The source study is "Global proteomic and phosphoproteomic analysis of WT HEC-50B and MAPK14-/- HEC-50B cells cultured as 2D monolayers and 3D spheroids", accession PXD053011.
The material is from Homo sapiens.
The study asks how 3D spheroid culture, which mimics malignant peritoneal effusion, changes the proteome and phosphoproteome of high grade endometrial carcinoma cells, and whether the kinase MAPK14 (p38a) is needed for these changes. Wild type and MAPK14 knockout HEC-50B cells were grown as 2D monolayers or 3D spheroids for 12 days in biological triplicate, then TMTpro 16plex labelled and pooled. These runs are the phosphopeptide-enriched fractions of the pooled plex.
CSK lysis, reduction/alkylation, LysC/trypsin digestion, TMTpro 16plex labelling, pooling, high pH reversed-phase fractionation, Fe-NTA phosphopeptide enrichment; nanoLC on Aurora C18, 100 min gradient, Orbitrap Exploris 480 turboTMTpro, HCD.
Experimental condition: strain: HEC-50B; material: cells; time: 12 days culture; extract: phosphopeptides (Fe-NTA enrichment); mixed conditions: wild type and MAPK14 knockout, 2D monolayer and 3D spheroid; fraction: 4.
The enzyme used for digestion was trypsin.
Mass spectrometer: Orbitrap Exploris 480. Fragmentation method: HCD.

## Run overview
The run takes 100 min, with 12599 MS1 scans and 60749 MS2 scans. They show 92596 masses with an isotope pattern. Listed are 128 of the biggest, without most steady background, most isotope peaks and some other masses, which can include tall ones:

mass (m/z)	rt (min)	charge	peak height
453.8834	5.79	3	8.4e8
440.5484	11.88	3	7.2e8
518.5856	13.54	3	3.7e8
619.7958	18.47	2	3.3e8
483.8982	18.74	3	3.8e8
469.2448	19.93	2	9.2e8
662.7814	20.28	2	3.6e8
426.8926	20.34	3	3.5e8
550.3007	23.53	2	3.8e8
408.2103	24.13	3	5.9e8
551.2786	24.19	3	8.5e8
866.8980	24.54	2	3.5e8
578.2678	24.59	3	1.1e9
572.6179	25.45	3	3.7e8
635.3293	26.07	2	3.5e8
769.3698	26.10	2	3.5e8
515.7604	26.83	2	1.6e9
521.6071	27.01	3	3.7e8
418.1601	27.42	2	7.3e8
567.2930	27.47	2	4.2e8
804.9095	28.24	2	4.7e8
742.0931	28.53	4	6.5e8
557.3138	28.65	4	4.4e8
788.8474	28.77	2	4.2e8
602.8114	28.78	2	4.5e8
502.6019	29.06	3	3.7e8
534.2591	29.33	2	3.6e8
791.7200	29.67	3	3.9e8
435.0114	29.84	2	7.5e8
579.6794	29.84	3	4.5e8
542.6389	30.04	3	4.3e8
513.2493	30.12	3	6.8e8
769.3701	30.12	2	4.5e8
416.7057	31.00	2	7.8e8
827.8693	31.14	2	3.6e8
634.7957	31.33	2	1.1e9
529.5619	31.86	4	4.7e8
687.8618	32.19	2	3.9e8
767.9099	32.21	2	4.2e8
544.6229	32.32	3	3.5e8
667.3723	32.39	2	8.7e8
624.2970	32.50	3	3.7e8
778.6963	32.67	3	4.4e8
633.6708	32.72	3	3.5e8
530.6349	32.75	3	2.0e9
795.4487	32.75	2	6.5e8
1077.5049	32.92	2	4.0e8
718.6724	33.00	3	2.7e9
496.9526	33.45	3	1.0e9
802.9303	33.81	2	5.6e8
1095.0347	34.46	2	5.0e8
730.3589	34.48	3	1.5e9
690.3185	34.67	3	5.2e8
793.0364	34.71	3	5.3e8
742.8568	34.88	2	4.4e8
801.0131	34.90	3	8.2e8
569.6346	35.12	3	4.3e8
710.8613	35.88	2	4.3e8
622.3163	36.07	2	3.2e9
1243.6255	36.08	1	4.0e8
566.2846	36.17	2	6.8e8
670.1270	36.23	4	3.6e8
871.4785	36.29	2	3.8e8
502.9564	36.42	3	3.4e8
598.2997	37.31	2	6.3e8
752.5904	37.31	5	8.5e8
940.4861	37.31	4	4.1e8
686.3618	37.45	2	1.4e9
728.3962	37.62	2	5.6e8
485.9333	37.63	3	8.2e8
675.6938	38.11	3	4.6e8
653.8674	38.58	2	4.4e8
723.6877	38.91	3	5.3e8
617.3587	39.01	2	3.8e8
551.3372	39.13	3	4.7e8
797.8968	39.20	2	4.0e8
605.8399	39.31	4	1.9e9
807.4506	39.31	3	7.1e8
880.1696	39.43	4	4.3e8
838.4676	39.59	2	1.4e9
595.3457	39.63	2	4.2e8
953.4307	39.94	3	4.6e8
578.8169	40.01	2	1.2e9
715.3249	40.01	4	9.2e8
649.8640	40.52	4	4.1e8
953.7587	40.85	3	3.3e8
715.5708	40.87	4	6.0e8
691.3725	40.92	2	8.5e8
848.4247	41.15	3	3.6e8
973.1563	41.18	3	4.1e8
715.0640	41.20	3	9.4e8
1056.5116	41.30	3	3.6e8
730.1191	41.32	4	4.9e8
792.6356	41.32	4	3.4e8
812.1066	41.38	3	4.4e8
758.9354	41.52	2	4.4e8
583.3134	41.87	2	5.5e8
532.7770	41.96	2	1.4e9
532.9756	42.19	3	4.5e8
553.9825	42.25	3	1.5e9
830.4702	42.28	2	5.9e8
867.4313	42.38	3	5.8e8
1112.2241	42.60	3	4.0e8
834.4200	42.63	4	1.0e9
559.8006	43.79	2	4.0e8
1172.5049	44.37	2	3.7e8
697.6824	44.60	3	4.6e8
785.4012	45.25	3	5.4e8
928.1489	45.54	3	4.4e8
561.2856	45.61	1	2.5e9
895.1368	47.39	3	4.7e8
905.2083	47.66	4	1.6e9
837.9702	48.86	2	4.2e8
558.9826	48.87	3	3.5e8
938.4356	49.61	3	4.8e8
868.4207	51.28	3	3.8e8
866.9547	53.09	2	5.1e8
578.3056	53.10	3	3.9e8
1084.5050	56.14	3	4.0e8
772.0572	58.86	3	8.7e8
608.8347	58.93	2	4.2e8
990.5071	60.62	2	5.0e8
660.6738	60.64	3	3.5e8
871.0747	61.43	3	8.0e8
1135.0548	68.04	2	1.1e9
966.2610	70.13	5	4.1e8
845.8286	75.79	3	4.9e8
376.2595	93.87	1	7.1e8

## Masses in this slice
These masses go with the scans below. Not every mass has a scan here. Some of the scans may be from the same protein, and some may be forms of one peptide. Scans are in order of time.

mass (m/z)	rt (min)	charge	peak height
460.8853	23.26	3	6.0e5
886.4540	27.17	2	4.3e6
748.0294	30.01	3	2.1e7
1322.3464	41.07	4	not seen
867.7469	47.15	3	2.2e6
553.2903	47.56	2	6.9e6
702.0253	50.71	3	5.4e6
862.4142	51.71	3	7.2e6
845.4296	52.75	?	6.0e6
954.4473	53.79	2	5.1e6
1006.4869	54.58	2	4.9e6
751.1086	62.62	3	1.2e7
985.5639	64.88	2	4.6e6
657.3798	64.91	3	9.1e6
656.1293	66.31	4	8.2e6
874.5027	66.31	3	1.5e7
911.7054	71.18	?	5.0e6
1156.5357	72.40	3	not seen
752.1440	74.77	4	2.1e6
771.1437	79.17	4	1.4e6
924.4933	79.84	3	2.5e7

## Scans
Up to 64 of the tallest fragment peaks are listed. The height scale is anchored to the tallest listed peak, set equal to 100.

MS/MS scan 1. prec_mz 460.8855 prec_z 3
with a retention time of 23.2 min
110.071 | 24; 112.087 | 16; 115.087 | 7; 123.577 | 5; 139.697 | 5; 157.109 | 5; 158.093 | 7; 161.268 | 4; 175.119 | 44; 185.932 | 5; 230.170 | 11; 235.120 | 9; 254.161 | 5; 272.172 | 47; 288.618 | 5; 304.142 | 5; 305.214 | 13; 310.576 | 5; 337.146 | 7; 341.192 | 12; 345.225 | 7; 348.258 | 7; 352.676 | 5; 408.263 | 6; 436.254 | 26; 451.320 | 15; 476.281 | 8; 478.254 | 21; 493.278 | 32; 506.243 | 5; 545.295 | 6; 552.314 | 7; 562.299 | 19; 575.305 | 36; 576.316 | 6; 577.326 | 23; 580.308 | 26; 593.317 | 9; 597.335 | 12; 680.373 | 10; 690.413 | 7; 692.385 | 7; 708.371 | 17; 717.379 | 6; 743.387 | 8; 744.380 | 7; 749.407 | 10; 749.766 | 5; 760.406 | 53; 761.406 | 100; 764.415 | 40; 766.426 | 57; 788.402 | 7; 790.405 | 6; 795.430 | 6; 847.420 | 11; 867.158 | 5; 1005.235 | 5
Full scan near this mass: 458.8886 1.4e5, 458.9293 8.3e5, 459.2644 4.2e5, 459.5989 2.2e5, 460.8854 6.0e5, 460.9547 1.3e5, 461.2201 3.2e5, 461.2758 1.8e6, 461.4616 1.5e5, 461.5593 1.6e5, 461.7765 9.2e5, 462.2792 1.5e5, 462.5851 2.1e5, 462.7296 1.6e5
Rank 1: [TMTpro]-M[Oxidation]AGQPHS[Phospho]PR
Confidence: highly likely
Protein: Spectrin beta chain, non-erythrocytic 5 (SPTBN5, Q9NRC6)
Explained peaks: 110.07: imm. H, 112.09: imm. R-NH3, 157.11: y1-H2O+, 158.09: y1-NH3+, 175.12: y1+, 254.16: y2-H2O+, 272.17: y2+, 288.62: y4++, 305.21: whole tag, 337.15: y5++, 341.19: y3-H3PO4+, 478.25: y4-H3PO4+, 552.31: a3+, 562.30: b3-H2O+, 575.31: y5-H3PO4+, 580.31: b3+, 680.37: a4+, 708.37: b4+

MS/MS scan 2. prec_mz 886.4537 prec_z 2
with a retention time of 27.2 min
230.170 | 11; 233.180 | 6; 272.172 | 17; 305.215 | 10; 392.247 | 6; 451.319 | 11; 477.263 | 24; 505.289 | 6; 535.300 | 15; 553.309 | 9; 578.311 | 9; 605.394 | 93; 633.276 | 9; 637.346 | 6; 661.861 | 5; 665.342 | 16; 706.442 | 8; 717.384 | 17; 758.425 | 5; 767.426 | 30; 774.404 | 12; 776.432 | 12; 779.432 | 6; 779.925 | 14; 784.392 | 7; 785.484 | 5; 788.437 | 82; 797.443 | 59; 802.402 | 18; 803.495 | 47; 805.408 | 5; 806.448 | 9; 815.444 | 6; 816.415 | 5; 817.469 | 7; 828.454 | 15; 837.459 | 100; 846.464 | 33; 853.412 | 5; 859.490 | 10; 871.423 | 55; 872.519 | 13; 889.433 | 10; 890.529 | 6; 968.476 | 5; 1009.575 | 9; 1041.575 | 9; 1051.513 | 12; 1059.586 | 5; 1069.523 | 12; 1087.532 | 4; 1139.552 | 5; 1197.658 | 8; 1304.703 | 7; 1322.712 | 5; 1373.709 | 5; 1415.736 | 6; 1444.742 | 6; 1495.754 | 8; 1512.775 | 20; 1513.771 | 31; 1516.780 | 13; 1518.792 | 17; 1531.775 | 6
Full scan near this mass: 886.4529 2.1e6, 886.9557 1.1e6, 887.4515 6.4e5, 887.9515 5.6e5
Rank 1: [TMTpro]-GDTSHS[Phospho]PTPGK[TMTpro]
Confidence: highly likely
Protein: CTTNBP2 N-terminal-like protein (CTTNBP2NL, Q9P2B4)
Explained peaks: 305.22: whole tag, 451.32: y1+, 477.26: b2+, 505.29: y7-H3PO4++, 578.31: b3+, 605.39: y3+, 637.35: a4+, 665.34: b4+, 706.44: y4+, 774.40: a5+, 784.39: b5-H2O+, 785.48: y5-H2O+, 802.40: b5+, 803.50: y5+, 837.46: p-H3PO4++, 871.42: b6-H3PO4+, 872.52: y6-H3PO4+, 968.48: b7-H3PO4+, 1009.58: y7-H3PO4+, 1069.52: b8-H3PO4+, 1197.66: y9-H3PO4+

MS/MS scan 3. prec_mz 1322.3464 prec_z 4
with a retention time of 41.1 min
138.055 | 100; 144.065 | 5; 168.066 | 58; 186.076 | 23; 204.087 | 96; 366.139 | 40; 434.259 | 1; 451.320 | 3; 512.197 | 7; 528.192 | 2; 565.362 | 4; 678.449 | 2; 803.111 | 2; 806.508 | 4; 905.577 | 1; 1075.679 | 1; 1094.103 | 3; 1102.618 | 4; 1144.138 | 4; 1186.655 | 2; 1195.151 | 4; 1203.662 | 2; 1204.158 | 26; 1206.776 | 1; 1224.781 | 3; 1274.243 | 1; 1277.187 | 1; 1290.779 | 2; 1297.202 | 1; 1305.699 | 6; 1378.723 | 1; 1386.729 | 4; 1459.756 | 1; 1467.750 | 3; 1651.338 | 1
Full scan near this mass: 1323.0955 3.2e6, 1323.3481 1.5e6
Rank 1: [TMTpro]-EAGNHTSGAGLVQINK[TMTpro] plus an N-glycan near 3082 Da; its composition is open
Confidence: highly likely
Protein: Cation-dependent mannose-6-phosphate receptor (M6PR, P20645)
Explained peaks: 138.06: HexNAc fragment, 144.07: HexNAc fragment, 168.07: HexNAc-2H2O, 186.08: HexNAc-H2O, 204.09: HexNAc, 366.14: HexHexNAc, 434.26: b1+, 451.32: y1+, 512.20: HexHexNAcFuc, 528.19: Hex2HexNAc, 565.36: y2+, 678.45: y3+, 803.11: Y1+++, 806.51: y4+, 905.58: y5+, 1075.68: y7+, 1102.62: Y0++, 1204.16: Y1++, 1277.19: Y1+Fuc++, 1290.78: y10+, 1305.70: Y2++, 1378.72: Y2+Fuc++, 1386.73: Y3++, 1467.75: Y4++

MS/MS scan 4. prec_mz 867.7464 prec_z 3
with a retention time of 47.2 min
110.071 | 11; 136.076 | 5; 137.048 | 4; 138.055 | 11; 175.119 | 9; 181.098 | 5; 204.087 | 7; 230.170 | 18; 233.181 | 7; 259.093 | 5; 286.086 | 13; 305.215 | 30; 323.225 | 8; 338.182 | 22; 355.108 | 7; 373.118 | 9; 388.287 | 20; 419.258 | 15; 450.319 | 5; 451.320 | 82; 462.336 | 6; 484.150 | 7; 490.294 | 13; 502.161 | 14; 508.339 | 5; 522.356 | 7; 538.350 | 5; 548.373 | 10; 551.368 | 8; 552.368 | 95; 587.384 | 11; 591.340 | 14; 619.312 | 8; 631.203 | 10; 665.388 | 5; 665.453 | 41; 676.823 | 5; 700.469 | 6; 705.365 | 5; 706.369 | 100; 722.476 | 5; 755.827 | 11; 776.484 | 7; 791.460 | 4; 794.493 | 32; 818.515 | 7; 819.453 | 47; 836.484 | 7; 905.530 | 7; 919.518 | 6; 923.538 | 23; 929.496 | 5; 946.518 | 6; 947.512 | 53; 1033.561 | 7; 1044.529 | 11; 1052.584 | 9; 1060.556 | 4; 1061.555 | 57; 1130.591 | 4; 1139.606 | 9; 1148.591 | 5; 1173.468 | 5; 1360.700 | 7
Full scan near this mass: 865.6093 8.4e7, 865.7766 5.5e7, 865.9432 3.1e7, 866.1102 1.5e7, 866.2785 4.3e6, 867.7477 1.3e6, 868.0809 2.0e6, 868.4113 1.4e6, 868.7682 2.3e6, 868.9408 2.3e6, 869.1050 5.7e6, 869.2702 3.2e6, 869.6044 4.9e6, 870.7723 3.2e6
Rank 1: [TMTpro]-NATDLQNSS[Phospho]M[Oxidation]SEEELTK[TMTpro]
Confidence: more likely than not
Runners-up: [TMTpro]-NATDLQNSSM[Oxidation]S[Phospho]EEELTK[TMTpro] - less likely; [TMTpro]-NATDLQNS[Phospho]SM[Oxidation]SEEELTK[TMTpro] - less likely
The doubt is over which residue is modified.
Protein: Peroxisomal biogenesis factor 19 (PEX19, P40855)
Explained peaks (top candidate): 259.09: EE internal, 305.22: whole tag, 419.26: b1+, 451.32: y1+, 490.29: b2+, 552.37: y2+, 591.34: b3+, 665.45: y3+, 706.37: b4+, 776.48: y4-H2O+, 791.46: a5+, 794.49: y4+, 819.45: b5+, 905.53: y5-H2O+, 919.52: a6+, 923.54: y5+, 929.50: b6-H2O+, 947.51: b6+, 1033.56: a7+, 1044.53: b7-NH3+, 1052.58: y6+, 1061.56: b7+, 1139.61: y7+, 1148.59: b8+

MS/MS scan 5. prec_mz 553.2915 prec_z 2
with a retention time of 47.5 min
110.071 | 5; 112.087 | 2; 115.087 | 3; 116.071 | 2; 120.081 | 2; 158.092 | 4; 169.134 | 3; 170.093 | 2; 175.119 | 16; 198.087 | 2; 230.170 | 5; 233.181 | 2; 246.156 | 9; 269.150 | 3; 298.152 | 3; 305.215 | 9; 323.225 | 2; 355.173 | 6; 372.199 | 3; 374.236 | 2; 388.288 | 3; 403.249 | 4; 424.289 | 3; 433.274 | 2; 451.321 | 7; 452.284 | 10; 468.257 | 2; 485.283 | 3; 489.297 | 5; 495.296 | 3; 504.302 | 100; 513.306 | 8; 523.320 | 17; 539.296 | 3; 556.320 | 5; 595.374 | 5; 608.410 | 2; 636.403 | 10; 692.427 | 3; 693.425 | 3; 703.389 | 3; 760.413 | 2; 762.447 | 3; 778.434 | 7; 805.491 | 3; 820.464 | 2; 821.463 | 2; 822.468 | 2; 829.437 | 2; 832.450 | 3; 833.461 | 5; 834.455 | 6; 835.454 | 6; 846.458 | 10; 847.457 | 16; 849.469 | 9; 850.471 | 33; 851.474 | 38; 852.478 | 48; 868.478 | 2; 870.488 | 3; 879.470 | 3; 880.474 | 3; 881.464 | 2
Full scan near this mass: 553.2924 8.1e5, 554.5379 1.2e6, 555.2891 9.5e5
Rank 1: [TMTpro]-FAIGS[Phospho]AR
Confidence: almost certain
Protein: Serine/threonine-protein kinase Chk2 (CHEK2, O96017)
Explained peaks: 112.09: imm. R-NH3, 120.08: imm. F, 158.09: y1-NH3+, 175.12: y1+, 246.16: y2+, 305.22: whole tag, 372.20: y4-H3PO4+, 424.29: a1+, 452.28: b1+, 485.28: y5-H3PO4+, 504.30: p-H3PO4++, 523.32: b2+, 556.32: y6-H3PO4+, 608.41: a3+, 636.40: b3+, 693.43: b4+, 762.45: b5-H3PO4+

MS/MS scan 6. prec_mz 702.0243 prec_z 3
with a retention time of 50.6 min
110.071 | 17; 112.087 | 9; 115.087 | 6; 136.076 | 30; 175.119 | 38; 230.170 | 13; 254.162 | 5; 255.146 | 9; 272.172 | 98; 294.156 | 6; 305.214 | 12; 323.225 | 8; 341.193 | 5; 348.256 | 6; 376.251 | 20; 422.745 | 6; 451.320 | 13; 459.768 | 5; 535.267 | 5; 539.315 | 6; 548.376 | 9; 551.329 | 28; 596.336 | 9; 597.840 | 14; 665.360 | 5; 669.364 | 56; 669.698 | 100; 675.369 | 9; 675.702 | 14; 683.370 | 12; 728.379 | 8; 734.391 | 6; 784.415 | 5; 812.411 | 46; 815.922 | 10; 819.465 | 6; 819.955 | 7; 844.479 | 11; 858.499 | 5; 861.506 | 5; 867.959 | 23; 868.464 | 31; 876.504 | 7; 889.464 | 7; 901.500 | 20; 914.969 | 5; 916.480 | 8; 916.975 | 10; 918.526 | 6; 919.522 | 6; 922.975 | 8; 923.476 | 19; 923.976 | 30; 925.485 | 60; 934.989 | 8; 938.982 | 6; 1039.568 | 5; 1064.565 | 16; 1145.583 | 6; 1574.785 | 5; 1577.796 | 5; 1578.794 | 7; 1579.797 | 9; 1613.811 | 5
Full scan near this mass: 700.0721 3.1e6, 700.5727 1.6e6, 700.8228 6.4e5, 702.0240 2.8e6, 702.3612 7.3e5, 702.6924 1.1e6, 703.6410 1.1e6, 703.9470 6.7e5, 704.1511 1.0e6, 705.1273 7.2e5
Rank 1: [TMTpro]-AYGSELYGPGRPLS[Phospho]PR
Confidence: almost certain
Protein: TANK-binding kinase 1-binding protein 1 (TBKBP1, A7MCY6)
Explained peaks: 112.09: imm. R-NH3, 136.08: imm. Y, 175.12: y1+, 254.16: y2-H2O+, 255.15: y2-NH3+, 272.17: y2+, 305.21: whole tag, 341.19: y3-H3PO4+, 348.26: a1+, 376.25: b1+, 459.77: y9-H3PO4++, 539.32: b2+, 551.33: y5-H3PO4+, 596.34: b3+, 597.84: y11-H3PO4++, 665.36: b4-H2O+, 669.36: p-H3PO4+++, 669.70: p-H3PO4+++ M+1, 683.37: b4+, 728.38: b11++, 734.39: y14-H3PO4++, 784.42: a5+, 812.41: b5+, 815.92: y15-H3PO4++, 861.51: y8-H3PO4+, 867.96: b14-H3PO4++, 868.46: b14-H3PO4++ M+1, 916.48: b15-H3PO4++, 916.98: b15-H3PO4++ M+1, 918.53: y9-H3PO4+, 919.52: y9-H3PO4+ M+1, 1145.58: b8+

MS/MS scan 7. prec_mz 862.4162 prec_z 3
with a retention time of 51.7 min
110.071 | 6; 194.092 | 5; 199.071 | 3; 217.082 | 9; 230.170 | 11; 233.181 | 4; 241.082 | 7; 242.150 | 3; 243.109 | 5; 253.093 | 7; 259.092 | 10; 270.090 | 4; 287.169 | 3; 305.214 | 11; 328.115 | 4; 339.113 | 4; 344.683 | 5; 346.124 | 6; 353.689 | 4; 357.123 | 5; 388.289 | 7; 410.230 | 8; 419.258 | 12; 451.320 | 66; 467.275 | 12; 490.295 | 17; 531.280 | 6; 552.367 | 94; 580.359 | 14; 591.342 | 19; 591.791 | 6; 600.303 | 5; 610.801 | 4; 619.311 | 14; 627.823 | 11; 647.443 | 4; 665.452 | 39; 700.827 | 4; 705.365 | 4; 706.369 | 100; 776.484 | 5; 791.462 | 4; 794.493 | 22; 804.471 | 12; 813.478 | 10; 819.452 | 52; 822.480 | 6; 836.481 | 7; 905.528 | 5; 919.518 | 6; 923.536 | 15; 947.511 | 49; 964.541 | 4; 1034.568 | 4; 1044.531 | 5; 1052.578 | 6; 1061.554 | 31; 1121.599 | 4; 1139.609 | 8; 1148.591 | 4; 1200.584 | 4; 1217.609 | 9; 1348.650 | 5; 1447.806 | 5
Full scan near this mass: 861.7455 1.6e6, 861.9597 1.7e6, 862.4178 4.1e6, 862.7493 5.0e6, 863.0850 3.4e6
Rank 1: [TMTpro]-NATDLQNSS[Phospho]MSEEELTK[TMTpro]
Confidence: highly likely
Runners-up: [TMTpro]-NATDLQNS[Phospho]SMSEEELTK[TMTpro] - less likely
The doubt is over which residue is modified.
Protein: Peroxisomal biogenesis factor 19 (PEX19, P40855)
Explained peaks (top candidate): 199.07: TD-H2O internal, 217.08: TD internal, 241.08: EE-H2O internal, 242.15: LQ internal, 243.11: QN internal, 259.09: EE internal, 305.21: whole tag, 328.12: SEE-H2O internal, 346.12: SEE internal, 419.26: b1+, 451.32: y1+, 490.30: b2+, 552.37: y2+, 591.34: b3+, 647.44: y3-H2O+, 665.45: y3+, 706.37: b4+, 776.48: y4-H2O+, 791.46: a5+, 794.49: y4+, 819.45: b5+, 905.53: y5-H2O+, 919.52: a6+, 923.54: y5+, 947.51: b6+, 1034.57: y6-H2O+, 1044.53: b7-NH3+, 1052.58: y6+, 1061.55: b7+, 1121.60: y7-H2O+, 1139.61: y7+, 1148.59: b8+, 1217.61: b9-H3PO4+, 1348.65: b10-H3PO4+

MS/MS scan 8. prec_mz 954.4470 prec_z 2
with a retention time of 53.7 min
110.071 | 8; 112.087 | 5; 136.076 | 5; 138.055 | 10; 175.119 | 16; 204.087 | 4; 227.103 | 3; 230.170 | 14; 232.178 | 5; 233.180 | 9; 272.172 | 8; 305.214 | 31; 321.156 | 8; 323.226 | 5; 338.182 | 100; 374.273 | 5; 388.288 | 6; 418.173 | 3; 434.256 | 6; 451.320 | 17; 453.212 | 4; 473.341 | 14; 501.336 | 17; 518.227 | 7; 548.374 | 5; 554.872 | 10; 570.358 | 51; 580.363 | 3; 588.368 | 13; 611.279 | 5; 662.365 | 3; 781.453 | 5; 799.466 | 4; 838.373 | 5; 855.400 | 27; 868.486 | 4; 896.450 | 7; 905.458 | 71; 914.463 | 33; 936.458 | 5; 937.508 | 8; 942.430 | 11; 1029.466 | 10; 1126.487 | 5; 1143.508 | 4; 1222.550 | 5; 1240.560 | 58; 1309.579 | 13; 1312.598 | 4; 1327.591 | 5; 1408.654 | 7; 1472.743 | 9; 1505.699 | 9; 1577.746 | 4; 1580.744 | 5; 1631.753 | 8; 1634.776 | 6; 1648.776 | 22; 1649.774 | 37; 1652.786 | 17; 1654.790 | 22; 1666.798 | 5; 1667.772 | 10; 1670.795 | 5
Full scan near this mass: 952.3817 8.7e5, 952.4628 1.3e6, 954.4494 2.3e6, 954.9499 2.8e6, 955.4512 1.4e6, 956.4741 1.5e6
Rank 1: [TMTpro]-PVS[Phospho]PNSSPFGTDYR
Confidence: almost certain
Protein: CTTNBP2 N-terminal-like protein (CTTNBP2NL, Q9P2B4)
Explained peaks: 112.09: imm. R-NH3, 136.08: imm. Y, 175.12: y1+, 305.21: whole tag, 321.16: y2-NH3+, 338.18: y2+, 374.27: a1+, 453.21: y3+, 473.34: a2+, 501.34: b2+, 518.23: PFGTD internal, 570.36: b3-H3PO4+, 611.28: y5+, 781.45: b5-H3PO4+, 838.37: y7-NH3+, 855.40: y7+, 868.49: b6-H3PO4+, 905.46: p-H3PO4++, 942.43: y8+, 1029.47: y9+, 1126.49: y10-NH3+, 1143.51: y10+, 1222.55: y11-H2O+, 1240.56: y11+, 1309.58: y12-H3PO4+, 1408.65: y13-H3PO4+, 1472.74: b12-H3PO4+

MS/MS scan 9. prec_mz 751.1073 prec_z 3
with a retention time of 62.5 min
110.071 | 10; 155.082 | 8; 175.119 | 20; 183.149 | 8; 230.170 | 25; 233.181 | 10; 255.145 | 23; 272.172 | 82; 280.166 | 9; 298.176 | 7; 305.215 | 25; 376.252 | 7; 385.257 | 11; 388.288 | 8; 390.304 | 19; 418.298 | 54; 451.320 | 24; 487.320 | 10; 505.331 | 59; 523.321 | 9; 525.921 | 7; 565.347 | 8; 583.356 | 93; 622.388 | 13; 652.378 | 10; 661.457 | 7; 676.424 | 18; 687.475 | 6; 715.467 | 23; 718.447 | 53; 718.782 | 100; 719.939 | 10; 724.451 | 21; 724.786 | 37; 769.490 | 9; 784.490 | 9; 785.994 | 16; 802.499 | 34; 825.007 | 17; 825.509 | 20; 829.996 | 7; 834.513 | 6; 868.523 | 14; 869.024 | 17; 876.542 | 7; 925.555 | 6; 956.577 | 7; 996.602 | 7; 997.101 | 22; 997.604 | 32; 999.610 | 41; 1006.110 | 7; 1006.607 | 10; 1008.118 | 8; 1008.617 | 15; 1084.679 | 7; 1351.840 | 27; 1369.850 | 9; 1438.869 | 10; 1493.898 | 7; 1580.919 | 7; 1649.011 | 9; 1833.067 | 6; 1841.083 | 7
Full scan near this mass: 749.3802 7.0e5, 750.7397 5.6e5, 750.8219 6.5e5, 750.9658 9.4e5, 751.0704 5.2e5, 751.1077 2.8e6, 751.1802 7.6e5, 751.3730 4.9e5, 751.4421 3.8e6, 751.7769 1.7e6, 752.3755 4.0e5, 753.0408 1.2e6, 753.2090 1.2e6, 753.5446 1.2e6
Rank 1: [TMTpro]-LSPLSPGIK[TMTpro]S[Phospho]PTIPR
Confidence: almost certain
Protein: CTTNBP2 N-terminal-like protein (CTTNBP2NL, Q9P2B4)
Explained peaks: 155.08: PG internal, 175.12: y1+, 255.15: y2-NH3+, 272.17: y2+, 280.17: SPL-H2O internal, 298.18: SPL internal, 305.22: whole tag, 385.26: y3+, 390.30: a1+, 418.30: b1+, 487.32: b2-H2O+, 505.33: b2+, 565.35: y5-H2O+, 583.36: y5+, 652.38: y6-H3PO4+, 676.42: y10-H3PO4++, 687.48: a4+, 715.47: b4+, 718.45: p-H3PO4+++, 718.78: p-H3PO4+++ M+1, 719.94: y11-H3PO4++, 784.49: b5-H2O+, 785.99: b10-H3PO4++, 802.50: b5+, 825.01: y13-H3PO4++, 825.51: y13-H3PO4++ M+1, 834.51: b11-H3PO4++, 868.52: y14-H3PO4++, 869.02: y14-H3PO4++ M+1, 956.58: b7+, 1084.68: y7-H3PO4+, 1351.84: y10-H3PO4+, 1438.87: y11-H3PO4+, 1649.01: y13-H3PO4+

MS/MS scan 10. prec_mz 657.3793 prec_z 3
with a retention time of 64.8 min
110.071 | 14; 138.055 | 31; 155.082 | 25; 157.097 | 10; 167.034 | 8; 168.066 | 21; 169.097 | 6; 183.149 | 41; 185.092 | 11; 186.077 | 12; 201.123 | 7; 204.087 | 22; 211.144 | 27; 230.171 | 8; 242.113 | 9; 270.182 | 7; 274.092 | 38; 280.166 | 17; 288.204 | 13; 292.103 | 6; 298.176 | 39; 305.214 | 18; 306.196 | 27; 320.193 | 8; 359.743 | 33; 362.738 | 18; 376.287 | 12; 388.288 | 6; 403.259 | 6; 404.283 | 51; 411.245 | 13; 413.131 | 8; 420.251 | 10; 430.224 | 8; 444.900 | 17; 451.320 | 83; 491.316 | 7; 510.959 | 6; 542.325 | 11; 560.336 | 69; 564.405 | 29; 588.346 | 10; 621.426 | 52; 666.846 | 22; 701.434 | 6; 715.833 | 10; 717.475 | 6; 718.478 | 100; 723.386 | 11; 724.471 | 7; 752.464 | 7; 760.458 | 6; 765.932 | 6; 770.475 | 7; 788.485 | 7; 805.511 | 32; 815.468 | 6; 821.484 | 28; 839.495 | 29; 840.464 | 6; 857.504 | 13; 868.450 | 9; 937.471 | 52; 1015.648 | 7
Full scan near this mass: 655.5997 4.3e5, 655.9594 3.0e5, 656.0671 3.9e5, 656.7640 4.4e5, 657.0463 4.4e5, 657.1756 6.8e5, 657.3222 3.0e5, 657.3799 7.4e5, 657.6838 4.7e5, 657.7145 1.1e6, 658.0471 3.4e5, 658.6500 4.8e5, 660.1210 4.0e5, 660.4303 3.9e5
Rank 1: [TMTpro]-VSS[Phospho]PLSPLSPGIK[TMTpro]
Confidence: almost certain
Protein: CTTNBP2 N-terminal-like protein (CTTNBP2NL, Q9P2B4)
Explained peaks: 155.08: PG internal, 157.10: SP-CO internal, 183.15: PL-CO internal, 185.09: SP internal, 201.12: LS internal, 211.14: PL internal, 242.11: SPG internal, 280.17: PLS-H2O internal, 298.18: PLS internal, 305.21: whole tag, 359.74: y4++, 376.29: a1+, 403.26: y5++, 404.28: b1+, 451.32: y1+, 491.32: b2+, 560.34: b3-H3PO4+, 564.41: y2+, 621.43: y3+, 718.48: y4+, 770.48: b5-H3PO4+, 788.49: y5-NH3+, 805.51: y5+, 857.50: b6-H3PO4+, 868.45: b5+, 937.47: b6-H2O+, 1015.65: y7+

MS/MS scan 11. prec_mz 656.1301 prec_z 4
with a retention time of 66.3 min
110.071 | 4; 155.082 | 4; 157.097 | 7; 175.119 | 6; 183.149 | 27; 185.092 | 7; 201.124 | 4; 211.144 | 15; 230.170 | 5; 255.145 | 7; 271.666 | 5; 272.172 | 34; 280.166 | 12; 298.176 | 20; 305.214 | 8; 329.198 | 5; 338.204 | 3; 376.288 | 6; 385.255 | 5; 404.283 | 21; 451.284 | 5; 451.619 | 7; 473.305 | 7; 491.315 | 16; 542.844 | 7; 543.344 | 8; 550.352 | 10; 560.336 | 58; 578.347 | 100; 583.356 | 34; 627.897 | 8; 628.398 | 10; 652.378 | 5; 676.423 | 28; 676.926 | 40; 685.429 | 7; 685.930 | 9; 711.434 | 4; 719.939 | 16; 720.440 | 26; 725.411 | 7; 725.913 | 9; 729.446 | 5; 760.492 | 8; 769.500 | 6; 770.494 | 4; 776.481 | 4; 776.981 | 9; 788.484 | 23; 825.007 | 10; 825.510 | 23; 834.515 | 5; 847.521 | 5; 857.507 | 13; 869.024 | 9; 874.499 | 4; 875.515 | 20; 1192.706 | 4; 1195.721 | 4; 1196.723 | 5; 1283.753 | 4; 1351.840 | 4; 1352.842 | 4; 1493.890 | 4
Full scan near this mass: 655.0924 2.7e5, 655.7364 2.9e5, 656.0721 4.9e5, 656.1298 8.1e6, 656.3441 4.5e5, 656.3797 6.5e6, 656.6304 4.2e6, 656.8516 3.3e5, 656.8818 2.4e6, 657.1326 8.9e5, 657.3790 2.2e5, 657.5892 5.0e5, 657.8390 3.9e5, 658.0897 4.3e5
Against scan 9, the neutral mass is about 370.19 Da heavier. Recurring here: that scan's y1+, y2+, y3+ and y5+. Moved by the same mass: scan 9's b1+ to 788.48 (b5+ here), b2+ to 875.52 (b6+ here).
Rank 1: [TMTpro]-VSSPLSPLSPGIK[TMTpro]S[Phospho]PTIPR
Confidence: almost certain
Protein: CTTNBP2 N-terminal-like protein (CTTNBP2NL, Q9P2B4)
Explained peaks: 155.08: PG internal, 157.10: SP-CO internal, 175.12: y1+, 183.15: PL-CO internal, 185.09: SP internal, 201.12: LS internal, 211.14: PL internal, 255.15: y2-NH3+, 272.17: y2+, 280.17: SPL-H2O internal, 298.18: SPL internal, 305.21: whole tag, 376.29: a1+, 385.26: y3+, 404.28: b1+, 473.31: b2-H2O+, 491.32: b2+, 542.84: y7-H3PO4++, 543.34: y7-H3PO4++ M+1, 550.35: a3+, 560.34: b3-H2O+, 578.35: b3+, 583.36: y5+, 627.90: y9-H3PO4++, 628.40: y9-H3PO4++ M+1, 652.38: y6-H3PO4+, 676.42: y10-H3PO4++, 676.93: y10-H3PO4++ M+1, 719.94: y11-H3PO4++, 720.44: y11-H3PO4++ M+1, 725.41: y10++, 725.91: y10++ M+1, 760.49: a5+, 776.48: y12-H3PO4++, 788.48: b5+, 825.01: y13-H3PO4++, 847.52: a6+, 857.51: b6-H2O+, 874.50: p+++, 875.52: b6+, 1351.84: y10-H3PO4+, 1352.84: y10-H3PO4+ M+1

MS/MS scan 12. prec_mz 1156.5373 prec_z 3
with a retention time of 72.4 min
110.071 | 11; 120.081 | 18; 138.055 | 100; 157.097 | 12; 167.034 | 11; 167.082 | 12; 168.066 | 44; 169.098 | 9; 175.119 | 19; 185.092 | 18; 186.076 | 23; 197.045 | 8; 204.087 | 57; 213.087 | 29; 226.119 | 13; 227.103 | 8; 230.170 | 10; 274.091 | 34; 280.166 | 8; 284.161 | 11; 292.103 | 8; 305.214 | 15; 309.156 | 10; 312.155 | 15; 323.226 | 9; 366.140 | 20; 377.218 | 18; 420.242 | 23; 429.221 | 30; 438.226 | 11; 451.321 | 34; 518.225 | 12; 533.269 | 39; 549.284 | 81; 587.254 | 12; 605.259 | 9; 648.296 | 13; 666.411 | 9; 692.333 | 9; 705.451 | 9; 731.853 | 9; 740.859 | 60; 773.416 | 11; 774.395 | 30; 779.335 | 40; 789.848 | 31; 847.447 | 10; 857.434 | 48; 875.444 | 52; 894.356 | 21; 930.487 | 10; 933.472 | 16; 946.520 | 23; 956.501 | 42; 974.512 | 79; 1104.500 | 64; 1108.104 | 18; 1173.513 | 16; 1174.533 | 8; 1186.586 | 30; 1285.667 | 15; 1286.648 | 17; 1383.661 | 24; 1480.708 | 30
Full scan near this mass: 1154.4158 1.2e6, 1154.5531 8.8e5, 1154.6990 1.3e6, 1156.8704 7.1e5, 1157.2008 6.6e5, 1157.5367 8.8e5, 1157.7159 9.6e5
Rank 1: [TMTpro]-DEPQTVPDVPSFGESPPLS[Phospho]PIDMDTQER
Confidence: almost certain
Protein: Transcription factor JunD (JUND, P17535)
Explained peaks: 120.08: imm. F, 157.10: PS-CO internal, 167.08: PS-H2O internal, 175.12: y1+, 185.09: PS internal, 213.09: PD internal, 226.12: PQ internal, 227.10: EP internal, 284.16: VPS internal, 305.21: whole tag, 312.16: VPD internal, 420.24: b1+, 518.23: PSFGE internal, 533.27: y4+, 549.28: b2+, 605.26: PSFGES internal, 648.30: y5+, 692.33: y12-H3PO4++, 740.86: y13-H3PO4++, 774.40: b4+, 779.34: y6+, 789.85: y13++, 847.45: a5+, 857.43: b5-H2O+, 875.44: b5+, 894.36: y7+, 946.52: a6+, 956.50: b6-H2O+, 974.51: b6+, 1104.50: y9+, 1173.51: y10-H3PO4+, 1186.59: b8+, 1285.67: b9+, 1383.66: y12-H3PO4+, 1480.71: y13-H3PO4+

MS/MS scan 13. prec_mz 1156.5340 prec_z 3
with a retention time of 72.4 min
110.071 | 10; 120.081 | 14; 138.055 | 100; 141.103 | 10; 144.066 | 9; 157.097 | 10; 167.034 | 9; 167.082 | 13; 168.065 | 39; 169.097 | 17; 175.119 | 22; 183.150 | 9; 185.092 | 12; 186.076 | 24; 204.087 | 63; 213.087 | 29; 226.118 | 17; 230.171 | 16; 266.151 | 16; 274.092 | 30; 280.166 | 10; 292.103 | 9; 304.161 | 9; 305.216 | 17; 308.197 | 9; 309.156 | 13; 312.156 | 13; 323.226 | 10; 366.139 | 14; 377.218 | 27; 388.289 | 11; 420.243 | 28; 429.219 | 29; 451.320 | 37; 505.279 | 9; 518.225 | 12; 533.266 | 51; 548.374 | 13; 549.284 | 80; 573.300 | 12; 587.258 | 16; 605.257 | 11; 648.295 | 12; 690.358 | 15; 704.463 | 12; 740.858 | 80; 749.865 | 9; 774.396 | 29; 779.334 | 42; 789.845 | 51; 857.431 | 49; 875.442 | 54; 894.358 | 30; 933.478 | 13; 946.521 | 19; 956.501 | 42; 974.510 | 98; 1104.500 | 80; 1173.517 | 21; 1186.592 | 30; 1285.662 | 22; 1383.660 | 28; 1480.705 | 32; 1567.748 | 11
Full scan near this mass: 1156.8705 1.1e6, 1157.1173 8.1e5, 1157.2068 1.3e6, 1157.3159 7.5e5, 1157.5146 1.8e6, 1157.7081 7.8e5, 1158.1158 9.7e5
The same precursor as scan 12 and at about the same time. Recurring here: that scan's b9+, y1+, y4+, y5+, y6+, y7+, y9+ and y13++.
Rank 1: [TMTpro]-DEPQTVPDVPSFGESPPLS[Phospho]PIDMDTQER
Confidence: almost certain
Protein: Transcription factor JunD (JUND, P17535)
Explained peaks: 120.08: imm. F, 157.10: PS-CO internal, 167.08: PS-H2O internal, 175.12: y1+, 185.09: PS internal, 213.09: PD internal, 226.12: PQ internal, 304.16: y2+, 305.22: whole tag, 308.20: PPL internal, 312.16: VPD internal, 420.24: b1+, 518.23: PSFGE internal, 533.27: y4+, 549.28: b2+, 587.26: y10-H3PO4++, 605.26: PSFGES internal, 648.30: y5+, 740.86: y13-H3PO4++, 774.40: b4+, 779.33: y6+, 789.85: y13++, 857.43: b5-H2O+, 875.44: b5+, 894.36: y7+, 946.52: a6+, 956.50: b6-H2O+, 974.51: b6+, 1104.50: y9+, 1173.52: y10-H3PO4+, 1186.59: b8+, 1285.66: b9+, 1383.66: y12-H3PO4+, 1480.71: y13-H3PO4+, 1567.75: y14-H3PO4+

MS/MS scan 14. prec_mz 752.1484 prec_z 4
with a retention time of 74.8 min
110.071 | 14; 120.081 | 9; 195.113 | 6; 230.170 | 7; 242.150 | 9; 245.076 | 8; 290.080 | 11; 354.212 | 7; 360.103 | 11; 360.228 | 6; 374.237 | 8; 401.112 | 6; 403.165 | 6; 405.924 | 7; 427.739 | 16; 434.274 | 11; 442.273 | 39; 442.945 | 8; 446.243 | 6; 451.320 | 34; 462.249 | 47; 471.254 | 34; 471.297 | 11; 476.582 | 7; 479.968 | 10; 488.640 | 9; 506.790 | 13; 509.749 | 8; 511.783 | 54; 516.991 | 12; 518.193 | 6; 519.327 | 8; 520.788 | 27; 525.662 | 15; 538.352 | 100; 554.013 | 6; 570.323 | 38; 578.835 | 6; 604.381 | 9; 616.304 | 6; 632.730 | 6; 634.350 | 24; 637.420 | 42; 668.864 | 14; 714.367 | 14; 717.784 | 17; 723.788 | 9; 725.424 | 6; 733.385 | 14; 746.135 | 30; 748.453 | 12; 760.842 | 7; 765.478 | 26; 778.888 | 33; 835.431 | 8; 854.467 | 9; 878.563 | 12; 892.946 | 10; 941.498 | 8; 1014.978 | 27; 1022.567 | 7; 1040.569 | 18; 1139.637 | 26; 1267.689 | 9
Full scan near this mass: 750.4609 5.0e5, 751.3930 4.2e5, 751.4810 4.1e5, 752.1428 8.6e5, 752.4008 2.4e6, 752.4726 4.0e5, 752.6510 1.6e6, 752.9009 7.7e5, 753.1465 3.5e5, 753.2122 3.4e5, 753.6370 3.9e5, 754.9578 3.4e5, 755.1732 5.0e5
Rank 1: [TMTpro]-HPSVESVVQC[Carbamidomethyl]EIDEDVIQVSK[TMTpro]
Confidence: almost certain
Protein: Spermidine synthase (SRM, P19623)
Explained peaks: 110.07: imm. H, 242.15: IQ internal, 245.08: DE internal, 290.08: C[Carbamidomethyl]E internal, 354.21: b4-H2O++, 360.10: DED internal, 374.24: y4-H2O++, 403.17: C[Carbamidomethyl]EI internal, 427.74: b5++, 442.27: b1+, 451.32: y1+, 462.25: b6-H2O++, 471.25: b6++, 511.78: b7-H2O++, 518.19: C[Carbamidomethyl]EID internal, 520.79: b7++, 538.35: y2+, 570.32: b8++, 634.35: b9++, 637.42: y3+, 668.86: y9++, 714.37: b10++, 725.42: b4+, 748.45: y4-NH3+, 765.48: y4+, 778.89: b11++, 835.43: b12++, 854.47: b5+, 878.56: y5+, 892.95: b13++, 941.50: b6+, 1014.98: b15++, 1022.57: b7-H2O+, 1040.57: b7+, 1139.64: b8+, 1267.69: b9+

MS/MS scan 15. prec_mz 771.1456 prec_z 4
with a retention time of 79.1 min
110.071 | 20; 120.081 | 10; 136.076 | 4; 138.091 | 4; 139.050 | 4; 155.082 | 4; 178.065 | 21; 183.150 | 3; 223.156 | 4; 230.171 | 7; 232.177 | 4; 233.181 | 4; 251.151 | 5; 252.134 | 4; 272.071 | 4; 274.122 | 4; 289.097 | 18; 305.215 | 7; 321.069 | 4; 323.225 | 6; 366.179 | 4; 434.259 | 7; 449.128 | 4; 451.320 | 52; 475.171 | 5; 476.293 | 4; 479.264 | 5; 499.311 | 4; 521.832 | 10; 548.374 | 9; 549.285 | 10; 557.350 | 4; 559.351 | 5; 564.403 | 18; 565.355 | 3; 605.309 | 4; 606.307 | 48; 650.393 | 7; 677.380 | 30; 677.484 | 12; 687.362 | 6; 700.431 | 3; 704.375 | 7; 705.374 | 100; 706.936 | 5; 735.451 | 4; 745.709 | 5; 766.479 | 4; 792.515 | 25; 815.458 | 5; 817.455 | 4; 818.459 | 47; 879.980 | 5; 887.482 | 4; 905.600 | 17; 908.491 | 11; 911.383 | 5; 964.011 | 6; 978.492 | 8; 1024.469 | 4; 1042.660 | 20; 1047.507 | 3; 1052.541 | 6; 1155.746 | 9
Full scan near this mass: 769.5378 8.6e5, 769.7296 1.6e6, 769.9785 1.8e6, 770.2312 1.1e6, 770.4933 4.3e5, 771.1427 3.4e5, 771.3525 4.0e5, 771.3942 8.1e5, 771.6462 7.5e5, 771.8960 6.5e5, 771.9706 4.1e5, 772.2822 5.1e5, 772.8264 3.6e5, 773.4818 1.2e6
Rank 1: [TMTpro]-EDGVLC[Carbamidomethyl]C[Carbamidomethyl]QGEC[Carbamidomethyl]QWLHLDLIK[TMTpro]
Confidence: almost certain
Protein: Spermidine synthase (SRM, P19623)
Explained peaks: 110.07: imm. H, 223.16: LH-CO internal, 251.15: LH internal, 274.12: LC[Carbamidomethyl] internal, 289.10: C[Carbamidomethyl]Q internal, 305.22: whole tag, 321.07: C[Carbamidomethyl]C[Carbamidomethyl] internal, 366.18: HLD internal, 434.26: b1+, 449.13: C[Carbamidomethyl]C[Carbamidomethyl]Q internal, 451.32: y1+, 479.26: LHLD internal, 521.83: y6++, 549.29: b2+, 564.40: y2+, 606.31: b3+, 677.38: a4+, 677.48: y3+, 687.36: b4-H2O+, 705.37: b4+, 735.45: y9++, 792.52: y4+, 815.46: y10++, 818.46: b5+, 879.98: y11++, 905.60: y5+, 908.49: y12++, 964.01: y13-NH3++, 978.49: b6+, 1042.66: y6+, 1052.54: y14++, 1155.75: y7+

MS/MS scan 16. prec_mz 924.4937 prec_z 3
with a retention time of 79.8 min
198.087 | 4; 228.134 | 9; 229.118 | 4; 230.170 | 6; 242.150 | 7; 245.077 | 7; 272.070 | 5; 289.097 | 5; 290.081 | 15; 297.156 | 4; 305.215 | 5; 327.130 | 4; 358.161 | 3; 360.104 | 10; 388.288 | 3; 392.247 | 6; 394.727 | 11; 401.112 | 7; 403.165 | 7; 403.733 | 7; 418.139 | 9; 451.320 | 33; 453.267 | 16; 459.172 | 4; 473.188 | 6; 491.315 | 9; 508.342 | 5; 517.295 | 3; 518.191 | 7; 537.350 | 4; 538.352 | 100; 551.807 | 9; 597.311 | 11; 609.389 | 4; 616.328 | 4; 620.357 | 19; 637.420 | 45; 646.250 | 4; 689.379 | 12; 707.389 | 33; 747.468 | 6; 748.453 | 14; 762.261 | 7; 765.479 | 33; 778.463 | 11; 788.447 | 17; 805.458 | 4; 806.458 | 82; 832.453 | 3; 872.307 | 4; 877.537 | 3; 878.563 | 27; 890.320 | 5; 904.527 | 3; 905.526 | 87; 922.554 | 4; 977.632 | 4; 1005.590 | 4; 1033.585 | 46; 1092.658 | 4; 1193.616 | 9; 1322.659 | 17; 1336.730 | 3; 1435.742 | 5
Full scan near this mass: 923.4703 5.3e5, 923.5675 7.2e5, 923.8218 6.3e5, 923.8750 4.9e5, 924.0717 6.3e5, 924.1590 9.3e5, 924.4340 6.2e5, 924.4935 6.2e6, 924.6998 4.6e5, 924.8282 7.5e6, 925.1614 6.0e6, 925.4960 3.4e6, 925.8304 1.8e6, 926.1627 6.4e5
Against scan 14, the neutral mass is about 234.11 Da lighter. Recurring here: scan 14's y1+, y2+, y3+, y4+ and y5+. Shifted by that mass: that scan's b4+ to 491.32 (b2+ here), b5+ to 620.36 (b3+ here), b6+ to 707.39 (b4+ here), b7+ to 806.46 (b5+ here), b8+ to 905.53 (b6+ here).
Rank 1: [TMTpro]-SVESVVQC[Carbamidomethyl]EIDEDVIQVSK[TMTpro]
Confidence: almost certain
Protein: Spermidine synthase (SRM, P19623)
Explained peaks: 228.13: VQ internal, 229.12: VE internal, 242.15: IQ internal, 245.08: DE internal, 272.07: C[Carbamidomethyl]E-H2O internal, 289.10: QC[Carbamidomethyl] internal, 290.08: C[Carbamidomethyl]E internal, 305.22: whole tag, 358.16: EID internal, 360.10: DED internal, 392.25: b1+, 403.17: C[Carbamidomethyl]EI internal, 418.14: QC[Carbamidomethyl]E internal, 451.32: y1+, 459.17: DEDV internal, 473.19: IDED internal, 491.32: b2+, 518.19: C[Carbamidomethyl]EID internal, 538.35: y2+, 620.36: b3+, 637.42: y3+, 689.38: b4-H2O+, 707.39: b4+, 747.47: y4-H2O+, 748.45: y4-NH3+, 765.48: y4+, 778.46: a5+, 788.45: b5-H2O+, 806.46: b5+, 877.54: a6+, 878.56: y5+, 905.53: b6+, 977.63: y6+, 1005.59: a7+, 1033.59: b7+, 1092.66: y7+, 1193.62: b8+, 1322.66: b9+, 1336.73: y9+, 1435.74: b10+

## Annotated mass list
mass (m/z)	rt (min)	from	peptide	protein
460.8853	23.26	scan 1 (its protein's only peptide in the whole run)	[TMTpro]-M[Oxidation]AGQPHS[Phospho]PR	SPTBN5 (rests on one peptide)
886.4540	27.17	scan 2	[TMTpro]-GDTSHS[Phospho]PTPGK[TMTpro]	CTTNBP2NL
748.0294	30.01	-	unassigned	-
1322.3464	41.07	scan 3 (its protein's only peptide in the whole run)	[TMTpro]-EAGNHTSGAGLVQINK[TMTpro] plus an N-glycan near 3082 Da; its composition is open	M6PR (rests on one peptide)
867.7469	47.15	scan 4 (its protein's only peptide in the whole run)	[TMTpro]-NATDLQNSS[Phospho]M[Oxidation]SEEELTK[TMTpro] (site uncertain)	PEX19 (rests on one peptide)
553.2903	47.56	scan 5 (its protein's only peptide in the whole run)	[TMTpro]-FAIGS[Phospho]AR	CHEK2 (rests on one peptide)
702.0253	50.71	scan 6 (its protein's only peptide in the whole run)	[TMTpro]-AYGSELYGPGRPLS[Phospho]PR	TBKBP1 (rests on one peptide)
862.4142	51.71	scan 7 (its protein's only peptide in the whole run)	[TMTpro]-NATDLQNSS[Phospho]MSEEELTK[TMTpro] (site uncertain)	PEX19 (rests on one peptide)
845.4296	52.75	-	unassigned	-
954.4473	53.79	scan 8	[TMTpro]-PVS[Phospho]PNSSPFGTDYR	CTTNBP2NL
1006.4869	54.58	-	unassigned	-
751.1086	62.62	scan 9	[TMTpro]-LSPLSPGIK[TMTpro]S[Phospho]PTIPR	CTTNBP2NL
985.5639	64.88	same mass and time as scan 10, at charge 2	[TMTpro]-VSS[Phospho]PLSPLSPGIK[TMTpro]	CTTNBP2NL
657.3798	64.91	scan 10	[TMTpro]-VSS[Phospho]PLSPLSPGIK[TMTpro]	CTTNBP2NL
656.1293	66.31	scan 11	[TMTpro]-VSSPLSPLSPGIK[TMTpro]S[Phospho]PTIPR	CTTNBP2NL
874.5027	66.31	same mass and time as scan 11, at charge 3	[TMTpro]-VSSPLSPLSPGIK[TMTpro]S[Phospho]PTIPR	CTTNBP2NL
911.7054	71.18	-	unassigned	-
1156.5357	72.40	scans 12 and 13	[TMTpro]-DEPQTVPDVPSFGESPPLS[Phospho]PIDMDTQER	JUND
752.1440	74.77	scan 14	[TMTpro]-HPSVESVVQC[Carbamidomethyl]EIDEDVIQVSK[TMTpro]	SRM
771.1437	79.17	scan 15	[TMTpro]-EDGVLC[Carbamidomethyl]C[Carbamidomethyl]QGEC[Carbamidomethyl]QWLHLDLIK[TMTpro]	SRM
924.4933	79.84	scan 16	[TMTpro]-SVESVVQC[Carbamidomethyl]EIDEDVIQVSK[TMTpro]	SRM

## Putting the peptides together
- Scans 2, 8, 9, 10 and 11: 5 peptides of CTTNBP2 N-terminal-like protein (CTTNBP2NL, Q9P2B4). These scans cover residues 521-534 and 544-573 of its 639 residues.
- Scans 14, 15 and 16: 3 peptides of Spermidine synthase (SRM, P19623). These scans cover residues 114-134 and 199-218 of its 302 residues.